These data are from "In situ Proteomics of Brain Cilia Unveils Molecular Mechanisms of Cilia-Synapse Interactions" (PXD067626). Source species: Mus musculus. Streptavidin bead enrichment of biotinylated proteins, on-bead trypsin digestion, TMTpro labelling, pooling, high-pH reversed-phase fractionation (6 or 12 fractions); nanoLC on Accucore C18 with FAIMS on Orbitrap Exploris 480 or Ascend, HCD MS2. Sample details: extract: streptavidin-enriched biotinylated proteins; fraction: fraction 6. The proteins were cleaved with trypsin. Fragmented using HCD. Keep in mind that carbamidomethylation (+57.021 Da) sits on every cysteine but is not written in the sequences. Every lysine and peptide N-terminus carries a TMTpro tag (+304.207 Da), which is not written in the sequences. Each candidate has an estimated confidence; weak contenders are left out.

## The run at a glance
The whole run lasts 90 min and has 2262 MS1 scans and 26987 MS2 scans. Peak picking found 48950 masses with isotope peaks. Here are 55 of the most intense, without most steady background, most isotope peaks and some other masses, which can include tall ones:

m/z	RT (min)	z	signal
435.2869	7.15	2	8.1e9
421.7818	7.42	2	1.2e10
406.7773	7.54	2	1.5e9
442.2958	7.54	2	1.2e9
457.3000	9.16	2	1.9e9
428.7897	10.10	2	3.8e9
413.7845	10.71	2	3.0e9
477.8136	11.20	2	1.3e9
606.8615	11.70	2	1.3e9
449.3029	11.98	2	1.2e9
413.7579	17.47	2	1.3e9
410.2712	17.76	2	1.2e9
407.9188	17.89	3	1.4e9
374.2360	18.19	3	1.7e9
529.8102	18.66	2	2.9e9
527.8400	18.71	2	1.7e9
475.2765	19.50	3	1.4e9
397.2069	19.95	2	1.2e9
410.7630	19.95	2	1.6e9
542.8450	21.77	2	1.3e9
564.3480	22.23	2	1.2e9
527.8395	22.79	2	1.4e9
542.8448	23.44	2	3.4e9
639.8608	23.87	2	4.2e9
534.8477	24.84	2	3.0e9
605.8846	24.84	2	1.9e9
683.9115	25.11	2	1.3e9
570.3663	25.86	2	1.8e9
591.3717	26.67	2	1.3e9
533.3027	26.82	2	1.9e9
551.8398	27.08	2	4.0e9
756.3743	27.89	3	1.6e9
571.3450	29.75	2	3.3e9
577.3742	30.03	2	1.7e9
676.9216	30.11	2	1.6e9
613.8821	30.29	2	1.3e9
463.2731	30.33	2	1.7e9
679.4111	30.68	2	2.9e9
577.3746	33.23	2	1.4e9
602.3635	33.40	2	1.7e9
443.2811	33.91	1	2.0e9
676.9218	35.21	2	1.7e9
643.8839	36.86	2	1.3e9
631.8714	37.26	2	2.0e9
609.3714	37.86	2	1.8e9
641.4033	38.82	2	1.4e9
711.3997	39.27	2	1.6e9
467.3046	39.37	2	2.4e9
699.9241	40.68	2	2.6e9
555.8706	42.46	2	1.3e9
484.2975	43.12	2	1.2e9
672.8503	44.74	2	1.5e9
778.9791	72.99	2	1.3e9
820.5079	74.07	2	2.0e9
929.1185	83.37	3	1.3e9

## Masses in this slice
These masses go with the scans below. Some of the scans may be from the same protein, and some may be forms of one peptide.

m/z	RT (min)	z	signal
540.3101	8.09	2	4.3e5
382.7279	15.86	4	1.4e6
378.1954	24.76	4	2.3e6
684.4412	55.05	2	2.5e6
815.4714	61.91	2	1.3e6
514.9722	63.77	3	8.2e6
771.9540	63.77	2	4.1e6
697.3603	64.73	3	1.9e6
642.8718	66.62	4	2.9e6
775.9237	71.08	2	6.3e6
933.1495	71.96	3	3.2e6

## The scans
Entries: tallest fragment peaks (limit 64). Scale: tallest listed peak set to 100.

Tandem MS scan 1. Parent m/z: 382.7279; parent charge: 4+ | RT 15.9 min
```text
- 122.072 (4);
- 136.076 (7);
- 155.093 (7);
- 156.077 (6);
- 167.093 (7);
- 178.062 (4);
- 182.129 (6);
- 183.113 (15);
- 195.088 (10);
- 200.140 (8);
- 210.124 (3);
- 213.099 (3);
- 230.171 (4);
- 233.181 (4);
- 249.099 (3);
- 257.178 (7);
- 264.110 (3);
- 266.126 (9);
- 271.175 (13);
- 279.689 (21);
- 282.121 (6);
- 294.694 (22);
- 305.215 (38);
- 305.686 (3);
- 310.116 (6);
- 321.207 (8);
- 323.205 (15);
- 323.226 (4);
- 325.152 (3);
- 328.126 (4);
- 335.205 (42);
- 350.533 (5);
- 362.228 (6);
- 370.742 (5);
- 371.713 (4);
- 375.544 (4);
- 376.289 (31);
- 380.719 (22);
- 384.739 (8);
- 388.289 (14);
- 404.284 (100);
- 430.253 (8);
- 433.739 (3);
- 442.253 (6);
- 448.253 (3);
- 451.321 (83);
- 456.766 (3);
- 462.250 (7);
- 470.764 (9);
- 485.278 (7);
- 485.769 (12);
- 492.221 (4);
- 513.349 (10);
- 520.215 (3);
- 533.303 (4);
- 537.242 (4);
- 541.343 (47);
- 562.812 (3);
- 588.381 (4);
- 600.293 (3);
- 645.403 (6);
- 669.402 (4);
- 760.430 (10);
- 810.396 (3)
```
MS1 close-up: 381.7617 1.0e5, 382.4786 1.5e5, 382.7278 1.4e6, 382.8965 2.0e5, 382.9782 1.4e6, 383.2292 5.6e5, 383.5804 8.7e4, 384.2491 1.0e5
Call: VHQVN[Deamidated]GHK [99%]
Protein: Protein kinase C epsilon type (Prkce, P16054) (or a close relative)
Identified fragments: {"int GH-CO": 167.093, "int GH": 195.088, "int HQ": 266.126, "b2^2+": 271.175, "y2^2+": 294.694, "cleaved tag": 305.215, "int N[Deamidated]GH": 310.116, "y3^2+": 323.205, "b3^2+": 335.205, "y7^3+": 375.544, "a1": 376.289, "y4^2+": 380.719, "b4^2+": 384.739, "b1": 404.284, "y5^2+": 430.253, "b5-NH3^2+": 433.739, "b5^2+": 442.253, "y1": 451.321, "b6-NH3^2+": 462.250, "b6^2+": 470.764, "y6-NH3^2+": 485.769, "a2": 513.349, "b2": 541.343, "y7^2+": 562.812, "y2": 588.381, "y3": 645.403, "b3": 669.402, "y4": 760.430}

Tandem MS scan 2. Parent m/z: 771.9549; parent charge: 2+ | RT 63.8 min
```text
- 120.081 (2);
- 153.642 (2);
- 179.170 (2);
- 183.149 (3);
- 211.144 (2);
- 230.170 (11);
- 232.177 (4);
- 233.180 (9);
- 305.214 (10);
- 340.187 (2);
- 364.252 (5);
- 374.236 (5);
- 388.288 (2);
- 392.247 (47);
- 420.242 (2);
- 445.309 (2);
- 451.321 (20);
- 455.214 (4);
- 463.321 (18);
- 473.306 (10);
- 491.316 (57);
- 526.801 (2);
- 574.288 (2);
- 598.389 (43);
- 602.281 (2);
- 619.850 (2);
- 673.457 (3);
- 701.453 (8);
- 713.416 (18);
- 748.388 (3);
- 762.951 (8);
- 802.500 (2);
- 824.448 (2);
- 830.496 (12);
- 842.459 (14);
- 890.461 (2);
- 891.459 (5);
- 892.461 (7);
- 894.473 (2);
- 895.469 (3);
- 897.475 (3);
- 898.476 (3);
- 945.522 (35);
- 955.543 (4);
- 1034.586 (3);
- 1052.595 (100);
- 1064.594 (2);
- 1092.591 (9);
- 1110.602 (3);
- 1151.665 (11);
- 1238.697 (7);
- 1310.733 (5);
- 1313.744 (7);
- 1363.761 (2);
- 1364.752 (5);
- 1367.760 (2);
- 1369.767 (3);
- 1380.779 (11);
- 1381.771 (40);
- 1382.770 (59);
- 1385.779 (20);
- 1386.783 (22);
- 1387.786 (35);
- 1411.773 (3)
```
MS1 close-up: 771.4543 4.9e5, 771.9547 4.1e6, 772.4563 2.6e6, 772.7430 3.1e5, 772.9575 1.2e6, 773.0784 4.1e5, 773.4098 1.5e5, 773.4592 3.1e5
Call: SVPLEDFK [99%]
Protein: 2-oxoglutarate dehydrogenase-like, mitochondrial (Ogdhl, B2RXT3)
Identified fragments: {"immonium F": 120.081, "int PL-CO": 183.149, "int PL": 211.144, "cleaved tag": 305.214, "int PLE": 340.187, "a1": 364.252, "b1": 392.247, "y1": 451.321, "int PLED": 455.214, "a2": 463.321, "b2-H2O": 473.306, "b2": 491.316, "y6^2+": 526.801, "y2": 598.389, "int PLEDF": 602.281, "a4": 673.457, "b4": 701.453, "y3": 713.416, "prec-H2O^2+": 762.951, "a5": 802.500, "y4-H2O": 824.448, "b5": 830.496, "y4": 842.459, "b6": 945.522, "y5": 955.543, "y6-H2O": 1034.586, "y6": 1052.595, "a7": 1064.594, "b7": 1092.591, "y7": 1151.665}

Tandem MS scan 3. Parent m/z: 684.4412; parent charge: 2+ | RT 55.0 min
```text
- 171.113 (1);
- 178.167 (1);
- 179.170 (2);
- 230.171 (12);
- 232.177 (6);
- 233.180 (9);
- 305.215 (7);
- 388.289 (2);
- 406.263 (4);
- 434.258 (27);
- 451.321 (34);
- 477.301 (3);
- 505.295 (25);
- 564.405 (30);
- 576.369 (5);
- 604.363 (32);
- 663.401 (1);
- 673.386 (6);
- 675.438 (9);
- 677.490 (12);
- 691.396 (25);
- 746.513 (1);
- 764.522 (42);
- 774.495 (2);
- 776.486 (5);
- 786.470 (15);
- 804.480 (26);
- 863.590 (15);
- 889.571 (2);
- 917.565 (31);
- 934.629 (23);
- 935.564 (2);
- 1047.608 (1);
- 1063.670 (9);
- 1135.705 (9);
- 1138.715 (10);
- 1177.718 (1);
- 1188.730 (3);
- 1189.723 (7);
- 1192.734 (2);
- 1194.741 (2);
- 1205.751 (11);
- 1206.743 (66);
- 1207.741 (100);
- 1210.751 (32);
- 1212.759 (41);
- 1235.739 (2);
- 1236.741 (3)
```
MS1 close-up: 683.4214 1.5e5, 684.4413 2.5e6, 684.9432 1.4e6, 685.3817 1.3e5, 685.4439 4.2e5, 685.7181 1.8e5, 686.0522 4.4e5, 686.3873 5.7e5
Call: EAVSILK [95%]
Protein: Protein kinase C epsilon type (Prkce, P16054) (or a close relative)
Identified fragments: {"int AV": 171.113, "cleaved tag": 305.215, "a1": 406.263, "b1": 434.258, "y1": 451.321, "a2": 477.301, "b2": 505.295, "y2": 564.405, "a3": 576.369, "b3": 604.363, "a4": 663.401, "b4-H2O": 673.386, "prec-H2O^2+": 675.438, "y3": 677.490, "b4": 691.396, "y4-H2O": 746.513, "y4": 764.522, "a5": 776.486, "b5-H2O": 786.470, "b5": 804.480, "y5": 863.590, "a6": 889.571, "b6": 917.565, "y6": 934.629}

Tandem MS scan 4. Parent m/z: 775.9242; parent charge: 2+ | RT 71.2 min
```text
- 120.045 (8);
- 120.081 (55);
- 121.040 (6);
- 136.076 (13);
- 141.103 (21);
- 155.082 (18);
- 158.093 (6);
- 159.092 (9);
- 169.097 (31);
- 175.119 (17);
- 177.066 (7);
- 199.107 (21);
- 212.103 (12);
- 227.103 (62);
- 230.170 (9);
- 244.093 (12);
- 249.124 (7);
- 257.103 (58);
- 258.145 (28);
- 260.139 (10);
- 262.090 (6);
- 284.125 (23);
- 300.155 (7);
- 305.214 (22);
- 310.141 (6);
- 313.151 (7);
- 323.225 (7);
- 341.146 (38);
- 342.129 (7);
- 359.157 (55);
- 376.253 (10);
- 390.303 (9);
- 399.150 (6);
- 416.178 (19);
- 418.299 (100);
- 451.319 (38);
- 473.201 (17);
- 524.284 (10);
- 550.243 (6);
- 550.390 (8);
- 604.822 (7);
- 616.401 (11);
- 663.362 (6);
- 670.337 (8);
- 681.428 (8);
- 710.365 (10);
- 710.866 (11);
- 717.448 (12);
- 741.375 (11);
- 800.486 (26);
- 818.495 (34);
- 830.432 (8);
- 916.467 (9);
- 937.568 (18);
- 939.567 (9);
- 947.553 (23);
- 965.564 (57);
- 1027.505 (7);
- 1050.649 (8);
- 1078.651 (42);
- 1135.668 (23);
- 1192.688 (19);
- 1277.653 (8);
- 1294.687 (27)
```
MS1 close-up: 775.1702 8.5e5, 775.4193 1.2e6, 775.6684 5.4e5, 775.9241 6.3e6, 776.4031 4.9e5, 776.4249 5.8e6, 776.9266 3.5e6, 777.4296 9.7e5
Call: LPTTTFIGGPEN [99%]
Protein: 2-oxoglutarate dehydrogenase-like, mitochondrial (Ogdhl, B2RXT3)
Identified fragments: {"immonium F": 120.081, "int GP": 155.082, "int PT": 199.107, "int GGP": 212.103, "int PE": 227.103, "y2-H2O": 244.093, "int TF": 249.124, "int GPE": 284.125, "int PTT": 300.155, "cleaved tag": 305.214, "y3-H2O": 341.146, "y3-NH3": 342.129, "y3": 359.157, "a1": 390.303, "y4-NH3": 399.150, "y4": 416.178, "b1": 418.299, "y5": 473.201, "b3": 616.401, "b4": 717.448, "b5-H2O": 800.486, "b5": 818.495, "a6": 937.568, "b6-H2O": 947.553, "b6": 965.564, "a7": 1050.649, "b7": 1078.651, "b8": 1135.668, "b9": 1192.688}

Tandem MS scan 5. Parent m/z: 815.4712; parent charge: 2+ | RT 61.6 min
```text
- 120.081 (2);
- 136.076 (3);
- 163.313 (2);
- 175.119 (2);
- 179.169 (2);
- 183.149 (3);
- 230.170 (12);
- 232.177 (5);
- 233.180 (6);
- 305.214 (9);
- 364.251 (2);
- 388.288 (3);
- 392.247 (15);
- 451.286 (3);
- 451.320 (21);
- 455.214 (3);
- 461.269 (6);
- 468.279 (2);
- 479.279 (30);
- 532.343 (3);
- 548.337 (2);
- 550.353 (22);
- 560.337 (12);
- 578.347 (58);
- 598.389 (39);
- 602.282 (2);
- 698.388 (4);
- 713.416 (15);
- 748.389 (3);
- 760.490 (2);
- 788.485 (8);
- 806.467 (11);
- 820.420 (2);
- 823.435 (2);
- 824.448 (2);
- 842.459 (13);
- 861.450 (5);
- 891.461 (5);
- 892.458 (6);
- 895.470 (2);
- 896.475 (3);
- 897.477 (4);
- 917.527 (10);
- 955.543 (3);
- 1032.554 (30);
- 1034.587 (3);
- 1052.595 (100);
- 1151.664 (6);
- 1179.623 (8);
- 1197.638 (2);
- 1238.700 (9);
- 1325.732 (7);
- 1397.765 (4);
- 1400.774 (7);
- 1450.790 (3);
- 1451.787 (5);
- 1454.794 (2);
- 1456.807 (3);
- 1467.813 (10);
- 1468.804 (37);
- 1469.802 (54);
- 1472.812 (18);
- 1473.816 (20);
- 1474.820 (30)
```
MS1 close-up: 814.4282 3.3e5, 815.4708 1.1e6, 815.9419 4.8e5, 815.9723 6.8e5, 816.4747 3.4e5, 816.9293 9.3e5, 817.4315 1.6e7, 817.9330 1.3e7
Compared with scan 2, the neutral mass is about 87.03 Da heavier. Shared peaks include that scan's b1, y1, y2, y3, y4, y5, y6 and y7. Moved by the same mass: that scan's b2 to 578.347 (b3 here), b4 to 788.485 (b5 here), b5 to 917.527 (b6 here), b6 to 1032.554 (b7 here), b7 to 1179.623 (b8 here).
Call: SSVPLEDFK [99%]
Protein: 2-oxoglutarate dehydrogenase-like, mitochondrial (Ogdhl, B2RXT3)
Identified fragments: {"immonium F": 120.081, "cleaved tag": 305.214, "a1": 364.251, "b1": 392.247, "a2": 451.286, "y1": 451.320, "int PLED": 455.214, "b2-H2O": 461.269, "b2": 479.279, "a3": 550.353, "b3-H2O": 560.337, "b3": 578.347, "y2": 598.389, "int PLEDF": 602.282, "y3": 713.416, "a5": 760.490, "b5": 788.485, "prec-H2O^2+": 806.467, "y4-H2O": 824.448, "y4": 842.459, "b6": 917.527, "y5": 955.543, "b7": 1032.554, "y6-H2O": 1034.587, "y6": 1052.595, "y7": 1151.664, "b8": 1179.623, "y8": 1238.700}

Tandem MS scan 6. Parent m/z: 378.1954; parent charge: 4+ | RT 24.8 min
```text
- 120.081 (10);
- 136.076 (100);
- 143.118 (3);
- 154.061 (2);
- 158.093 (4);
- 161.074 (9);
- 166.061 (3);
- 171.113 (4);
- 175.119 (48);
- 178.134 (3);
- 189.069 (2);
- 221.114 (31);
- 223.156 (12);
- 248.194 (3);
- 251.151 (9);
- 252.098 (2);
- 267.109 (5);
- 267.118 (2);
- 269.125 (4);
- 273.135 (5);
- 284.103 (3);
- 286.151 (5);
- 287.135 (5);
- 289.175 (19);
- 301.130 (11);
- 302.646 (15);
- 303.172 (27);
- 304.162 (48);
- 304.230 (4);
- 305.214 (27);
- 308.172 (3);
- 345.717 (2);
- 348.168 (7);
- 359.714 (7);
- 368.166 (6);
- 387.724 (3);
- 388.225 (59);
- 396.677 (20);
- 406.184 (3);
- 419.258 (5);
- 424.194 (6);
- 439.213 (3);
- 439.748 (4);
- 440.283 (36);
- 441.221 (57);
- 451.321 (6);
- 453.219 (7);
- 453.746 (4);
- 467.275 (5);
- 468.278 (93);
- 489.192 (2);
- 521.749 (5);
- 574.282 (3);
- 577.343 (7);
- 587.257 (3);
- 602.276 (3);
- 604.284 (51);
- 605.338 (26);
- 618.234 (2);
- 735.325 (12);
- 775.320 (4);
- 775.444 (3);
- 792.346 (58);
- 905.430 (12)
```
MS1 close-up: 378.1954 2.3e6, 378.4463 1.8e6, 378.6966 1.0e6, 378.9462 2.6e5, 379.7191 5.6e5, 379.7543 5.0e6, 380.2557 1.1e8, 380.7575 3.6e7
Call: YHLGMYHER [99%]
Protein: 2-oxoglutarate dehydrogenase-like, mitochondrial (Ogdhl, B2RXT3)
Identified fragments: {"immonium Y": 136.076, "int LG-CO": 143.118, "y1-NH3": 158.093, "int GM-CO": 161.074, "int LG": 171.113, "y1": 175.119, "int GM": 189.069, "y3^2+": 221.114, "int HL-CO": 223.156, "int HL": 251.151, "int HE": 267.109, "int YH-CO": 273.135, "y2-H2O": 286.151, "y2-NH3": 287.135, "int YH": 301.130, "y4^2+": 302.646, "b2^2+": 303.172, "y2": 304.162, "cleaved tag": 305.214, "int HLG": 308.172, "y8^3+": 348.168, "b3^2+": 359.714, "y5^2+": 368.166, "b4^2+": 388.225, "y6^2+": 396.677, "y3-NH3": 424.194, "int HLGM": 439.213, "a1": 440.283, "y3": 441.221, "y7^2+": 453.219, "b5^2+": 453.746, "b1": 468.278, "int GMYH": 489.192, "y8^2+": 521.749, "a2": 577.343, "y4-NH3": 587.257, "y4": 604.284, "b2": 605.338, "y5": 735.325, "y6-NH3": 775.320, "b4": 775.444, "y6": 792.346, "y7": 905.430}

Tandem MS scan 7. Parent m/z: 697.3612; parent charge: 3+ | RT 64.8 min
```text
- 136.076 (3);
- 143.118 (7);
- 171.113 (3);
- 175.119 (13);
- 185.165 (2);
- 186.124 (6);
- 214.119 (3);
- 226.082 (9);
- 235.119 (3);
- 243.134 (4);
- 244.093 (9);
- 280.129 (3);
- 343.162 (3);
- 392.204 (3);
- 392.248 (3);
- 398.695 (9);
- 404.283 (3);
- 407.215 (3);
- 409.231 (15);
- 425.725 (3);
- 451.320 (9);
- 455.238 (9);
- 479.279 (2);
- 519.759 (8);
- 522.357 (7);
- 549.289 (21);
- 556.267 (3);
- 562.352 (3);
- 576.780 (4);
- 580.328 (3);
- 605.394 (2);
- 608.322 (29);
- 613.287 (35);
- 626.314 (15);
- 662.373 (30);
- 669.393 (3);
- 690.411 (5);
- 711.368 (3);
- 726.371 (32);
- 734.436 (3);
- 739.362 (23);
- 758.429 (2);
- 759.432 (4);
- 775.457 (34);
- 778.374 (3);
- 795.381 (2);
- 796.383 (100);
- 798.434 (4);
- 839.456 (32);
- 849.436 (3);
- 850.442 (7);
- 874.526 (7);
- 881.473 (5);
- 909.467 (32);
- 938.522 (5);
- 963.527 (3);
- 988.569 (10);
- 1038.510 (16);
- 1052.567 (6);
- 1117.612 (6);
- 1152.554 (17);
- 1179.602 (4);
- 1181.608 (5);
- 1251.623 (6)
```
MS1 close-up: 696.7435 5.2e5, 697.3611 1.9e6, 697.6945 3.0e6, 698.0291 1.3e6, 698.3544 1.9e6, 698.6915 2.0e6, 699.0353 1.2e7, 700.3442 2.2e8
Call: SSEMGIENVILGM[Oxidation]PHR [99%]
Protein: 2-oxoglutarate dehydrogenase-like, mitochondrial (Ogdhl, B2RXT3)
Identified fragments: {"int GI-CO": 143.118, "int GI": 171.113, "y1": 175.119, "int NV-CO": 186.124, "int NV": 214.119, "int EN-H2O": 226.082, "int PH": 235.119, "int IE": 243.134, "int EN": 244.093, "int ENV": 343.162, "y3-NH3": 392.204, "b1": 392.248, "y3": 409.231, "b2": 479.279, "y5-CH4SO": 549.289, "y4": 556.267, "a3": 580.328, "b3": 608.322, "y5": 613.287, "y6-CH4SO": 662.373, "a4": 711.368, "y6": 726.371, "b4": 739.362, "y7-CH4SO": 775.457, "b5-H2O": 778.374, "b5": 796.383, "y7": 839.456, "y8-CH4SO": 874.526, "a6": 881.473, "b6": 909.467, "y8": 938.522, "y9-CH4SO": 988.569, "b7": 1038.510, "y9": 1052.567, "y10-CH4SO": 1117.612, "b8": 1152.554, "y10": 1181.608, "b9": 1251.623}

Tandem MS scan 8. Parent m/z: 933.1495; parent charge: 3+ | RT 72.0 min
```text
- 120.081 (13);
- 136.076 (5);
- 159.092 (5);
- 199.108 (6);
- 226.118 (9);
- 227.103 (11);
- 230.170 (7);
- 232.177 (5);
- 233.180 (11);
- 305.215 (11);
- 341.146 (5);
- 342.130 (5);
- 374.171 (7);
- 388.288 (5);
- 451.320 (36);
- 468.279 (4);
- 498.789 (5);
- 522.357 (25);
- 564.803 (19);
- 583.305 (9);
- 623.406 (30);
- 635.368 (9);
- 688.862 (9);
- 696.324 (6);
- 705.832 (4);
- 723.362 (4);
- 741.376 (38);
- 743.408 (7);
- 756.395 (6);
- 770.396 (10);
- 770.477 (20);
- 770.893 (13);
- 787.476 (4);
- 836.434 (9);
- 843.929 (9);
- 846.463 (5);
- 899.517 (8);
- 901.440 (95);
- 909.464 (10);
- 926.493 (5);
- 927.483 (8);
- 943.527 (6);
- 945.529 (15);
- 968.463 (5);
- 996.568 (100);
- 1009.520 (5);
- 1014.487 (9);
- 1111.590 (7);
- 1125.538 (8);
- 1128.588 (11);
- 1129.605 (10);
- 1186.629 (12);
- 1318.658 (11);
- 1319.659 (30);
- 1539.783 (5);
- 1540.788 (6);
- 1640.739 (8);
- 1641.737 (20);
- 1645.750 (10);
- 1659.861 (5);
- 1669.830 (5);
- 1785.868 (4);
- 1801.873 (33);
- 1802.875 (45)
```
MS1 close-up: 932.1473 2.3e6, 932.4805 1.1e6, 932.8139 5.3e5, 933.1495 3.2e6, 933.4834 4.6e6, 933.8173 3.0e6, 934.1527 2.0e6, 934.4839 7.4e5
Call: PATGRPEDTFYFDPEFTAK [99%]
Protein: Ribosomal protein S6 kinase alpha-3 (Rps6ka3, P18654)
Identified fragments: {"immonium F": 120.081, "immonium Y": 136.076, "int PE-CO": 199.108, "int PE": 227.103, "cleaved tag": 305.215, "int PED": 342.130, "int PEF": 374.171, "y1": 451.320, "y6^2+": 498.789, "y2": 522.357, "b8^2+": 564.803, "y3": 623.406, "b10^2+": 688.862, "b11^2+": 770.396, "y4": 770.477, "b11^2+ 13C": 770.893, "b5": 787.476, "b12^2+": 843.929, "y5": 899.517, "b13^2+": 901.440, "prec-NH3^3+": 927.483, "y6": 996.568, "b15^2+": 1014.487, "y7": 1111.590, "b8": 1128.588, "b11": 1539.783, "b11 13C": 1540.788, "y11": 1669.830, "b13": 1801.873, "b13 13C": 1802.875}

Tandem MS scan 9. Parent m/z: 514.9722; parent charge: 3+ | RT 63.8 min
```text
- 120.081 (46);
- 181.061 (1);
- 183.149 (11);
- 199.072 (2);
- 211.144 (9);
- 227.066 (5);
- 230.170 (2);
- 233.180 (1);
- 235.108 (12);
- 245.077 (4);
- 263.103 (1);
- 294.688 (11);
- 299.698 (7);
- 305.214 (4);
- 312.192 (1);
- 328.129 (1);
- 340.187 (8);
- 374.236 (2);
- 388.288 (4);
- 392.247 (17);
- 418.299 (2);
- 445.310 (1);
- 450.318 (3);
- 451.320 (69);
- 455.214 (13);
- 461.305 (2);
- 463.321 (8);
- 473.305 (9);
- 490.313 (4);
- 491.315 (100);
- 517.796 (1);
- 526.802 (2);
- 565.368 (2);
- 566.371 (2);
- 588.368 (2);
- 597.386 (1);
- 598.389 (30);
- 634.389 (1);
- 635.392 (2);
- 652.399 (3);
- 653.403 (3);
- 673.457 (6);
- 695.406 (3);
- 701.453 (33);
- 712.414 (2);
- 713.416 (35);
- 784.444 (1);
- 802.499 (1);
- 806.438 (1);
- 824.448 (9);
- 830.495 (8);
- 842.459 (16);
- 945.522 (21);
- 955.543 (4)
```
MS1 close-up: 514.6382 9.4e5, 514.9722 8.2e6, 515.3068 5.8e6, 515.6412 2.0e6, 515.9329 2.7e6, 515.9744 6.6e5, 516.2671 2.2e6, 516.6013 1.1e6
The same neutral mass as scan 2, at another charge and at about the same time. The peaks in common include scan 2's b5, b6, y1, y2, y3, y4, y5 and y6^2+.
Call: SVPLEDFK [99%]
Protein: 2-oxoglutarate dehydrogenase-like, mitochondrial (Ogdhl, B2RXT3)
Identified fragments: {"immonium F": 120.081, "int PL-CO": 183.149, "int PL": 211.144, "int ED-H2O": 227.066, "int DF-CO": 235.108, "int ED": 245.077, "int DF": 263.103, "y2^2+": 299.698, "cleaved tag": 305.214, "int PLE": 340.187, "b1": 392.247, "y1": 451.320, "int PLED": 455.214, "a2": 463.321, "b2-H2O": 473.305, "b2": 491.315, "y6-H2O^2+": 517.796, "y6^2+": 526.802, "b3": 588.368, "y2": 598.389, "a4": 673.457, "y3-H2O": 695.406, "b4": 701.453, "y3": 713.416, "a5": 802.499, "y4-H2O": 824.448, "b5": 830.495, "y4": 842.459, "b6": 945.522, "y5": 955.543}

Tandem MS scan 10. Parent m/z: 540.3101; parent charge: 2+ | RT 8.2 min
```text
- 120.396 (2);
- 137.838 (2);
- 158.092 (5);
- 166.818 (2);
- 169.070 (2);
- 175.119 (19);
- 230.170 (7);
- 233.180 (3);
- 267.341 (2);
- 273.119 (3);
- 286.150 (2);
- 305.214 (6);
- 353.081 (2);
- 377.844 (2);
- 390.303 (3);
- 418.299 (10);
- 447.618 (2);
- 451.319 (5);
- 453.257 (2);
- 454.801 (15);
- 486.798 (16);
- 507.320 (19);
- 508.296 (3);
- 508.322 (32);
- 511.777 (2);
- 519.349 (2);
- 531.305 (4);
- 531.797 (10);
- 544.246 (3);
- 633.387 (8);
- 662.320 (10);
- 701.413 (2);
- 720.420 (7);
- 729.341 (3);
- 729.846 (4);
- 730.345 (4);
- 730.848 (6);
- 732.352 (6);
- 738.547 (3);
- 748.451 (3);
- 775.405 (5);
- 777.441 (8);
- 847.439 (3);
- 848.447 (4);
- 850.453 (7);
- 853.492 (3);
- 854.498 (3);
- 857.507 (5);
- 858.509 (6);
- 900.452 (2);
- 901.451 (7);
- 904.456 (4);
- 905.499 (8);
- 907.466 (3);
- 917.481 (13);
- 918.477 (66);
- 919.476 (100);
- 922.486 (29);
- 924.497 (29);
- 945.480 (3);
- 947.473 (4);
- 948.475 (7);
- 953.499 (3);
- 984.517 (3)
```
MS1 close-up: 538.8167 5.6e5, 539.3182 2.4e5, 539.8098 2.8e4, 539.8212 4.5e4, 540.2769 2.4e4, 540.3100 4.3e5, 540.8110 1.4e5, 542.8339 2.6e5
Call: ITNSGQR [95%]
Protein: Protein kinase C epsilon type (Prkce, P16054)
Identified fragments: {"y1-NH3": 158.092, "y1": 175.119, "y2-NH3": 286.150, "cleaved tag": 305.214, "a1": 390.303, "b1": 418.299, "b2": 519.349, "prec-H2O^2+": 531.305, "prec-NH3^2+": 531.797, "y5-NH3": 544.246, "b3": 633.387, "y6": 662.320, "b4": 720.420, "b5": 777.441, "b6": 905.499}

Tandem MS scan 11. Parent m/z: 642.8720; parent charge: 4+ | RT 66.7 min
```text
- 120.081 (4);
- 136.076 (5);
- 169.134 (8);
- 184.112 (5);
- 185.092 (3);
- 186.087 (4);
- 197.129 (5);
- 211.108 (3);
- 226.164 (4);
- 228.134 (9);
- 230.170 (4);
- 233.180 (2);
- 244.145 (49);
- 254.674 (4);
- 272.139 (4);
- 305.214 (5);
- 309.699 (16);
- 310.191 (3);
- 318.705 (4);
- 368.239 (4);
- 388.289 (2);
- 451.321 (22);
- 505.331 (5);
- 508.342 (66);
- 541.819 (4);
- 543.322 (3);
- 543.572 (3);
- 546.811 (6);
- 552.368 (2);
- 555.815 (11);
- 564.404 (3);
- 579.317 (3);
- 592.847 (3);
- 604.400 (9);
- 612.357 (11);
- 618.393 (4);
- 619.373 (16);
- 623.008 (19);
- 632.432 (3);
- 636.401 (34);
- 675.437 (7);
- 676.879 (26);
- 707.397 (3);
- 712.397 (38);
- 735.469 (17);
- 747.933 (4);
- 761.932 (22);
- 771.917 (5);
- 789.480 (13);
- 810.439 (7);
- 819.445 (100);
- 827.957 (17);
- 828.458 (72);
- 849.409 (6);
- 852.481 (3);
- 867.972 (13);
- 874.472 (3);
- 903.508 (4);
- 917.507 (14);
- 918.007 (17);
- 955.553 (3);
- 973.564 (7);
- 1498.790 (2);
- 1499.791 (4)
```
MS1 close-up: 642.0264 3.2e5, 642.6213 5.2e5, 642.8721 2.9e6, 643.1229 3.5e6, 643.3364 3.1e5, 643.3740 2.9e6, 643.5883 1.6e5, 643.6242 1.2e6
Call: SLVANPSHLEAVDPVVQGK [99%]
Protein: 2-oxoglutarate dehydrogenase-like, mitochondrial (Ogdhl, B2RXT3)
Identified fragments: {"int PV-CO": 169.134, "int PS": 185.092, "int AN": 186.087, "int PV": 197.129, "y1^2+": 226.164, "int VQ": 228.134, "y2^2+": 254.674, "cleaved tag": 305.214, "y3-NH3^2+": 310.191, "y3^2+": 318.705, "y4^2+": 368.239, "y1": 451.321, "b2": 505.331, "y2": 508.342, "b8-H2O^2+": 546.811, "b8^2+": 555.815, "b3": 604.400, "b9^2+": 612.357, "y3-H2O": 618.393, "y3-NH3": 619.373, "y3": 636.401, "b4": 675.437, "b10^2+": 676.879, "b11^2+": 712.397, "y4": 735.469, "b12^2+": 761.932, "b5": 789.480, "b13-H2O^2+": 810.439, "b13^2+": 819.445, "b14^2+": 867.972, "b15^2+": 917.507, "b15^2+ 13C": 918.007, "b7-H2O": 955.553, "b7": 973.564}

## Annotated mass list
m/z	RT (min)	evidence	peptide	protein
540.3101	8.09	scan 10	ITNSGQR	Prkce
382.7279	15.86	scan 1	VHQVN[Deamidated]GHK	Prkce (or a close relative)
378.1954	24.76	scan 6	YHLGMYHER	Ogdhl
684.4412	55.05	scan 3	EAVSILK	Prkce (or a close relative)
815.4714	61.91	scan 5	SSVPLEDFK	Ogdhl
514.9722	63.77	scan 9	SVPLEDFK	Ogdhl
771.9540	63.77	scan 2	SVPLEDFK	Ogdhl
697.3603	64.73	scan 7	SSEMGIENVILGM[Oxidation]PHR	Ogdhl
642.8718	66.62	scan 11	SLVANPSHLEAVDPVVQGK	Ogdhl
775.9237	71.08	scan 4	LPTTTFIGGPEN	Ogdhl
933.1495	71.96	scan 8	PATGRPEDTFYFDPEFTAK	Rps6ka3

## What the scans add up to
- Scans 1, 3 and 10: 3 peptides of Protein kinase C epsilon type (Prkce, P16054). These scans cover residues 164-171, 313-319 and 633-639 of its 737 residues. 2 of the peptides could also come from a close relative.
- Scans 2, 4, 5, 6, 7, 9 and 11: 6 peptides of 2-oxoglutarate dehydrogenase-like, mitochondrial (Ogdhl, B2RXT3). These scans cover residues 175-186, 284-299, 336-344, 356-374 and 609-617 of its 1010 residues.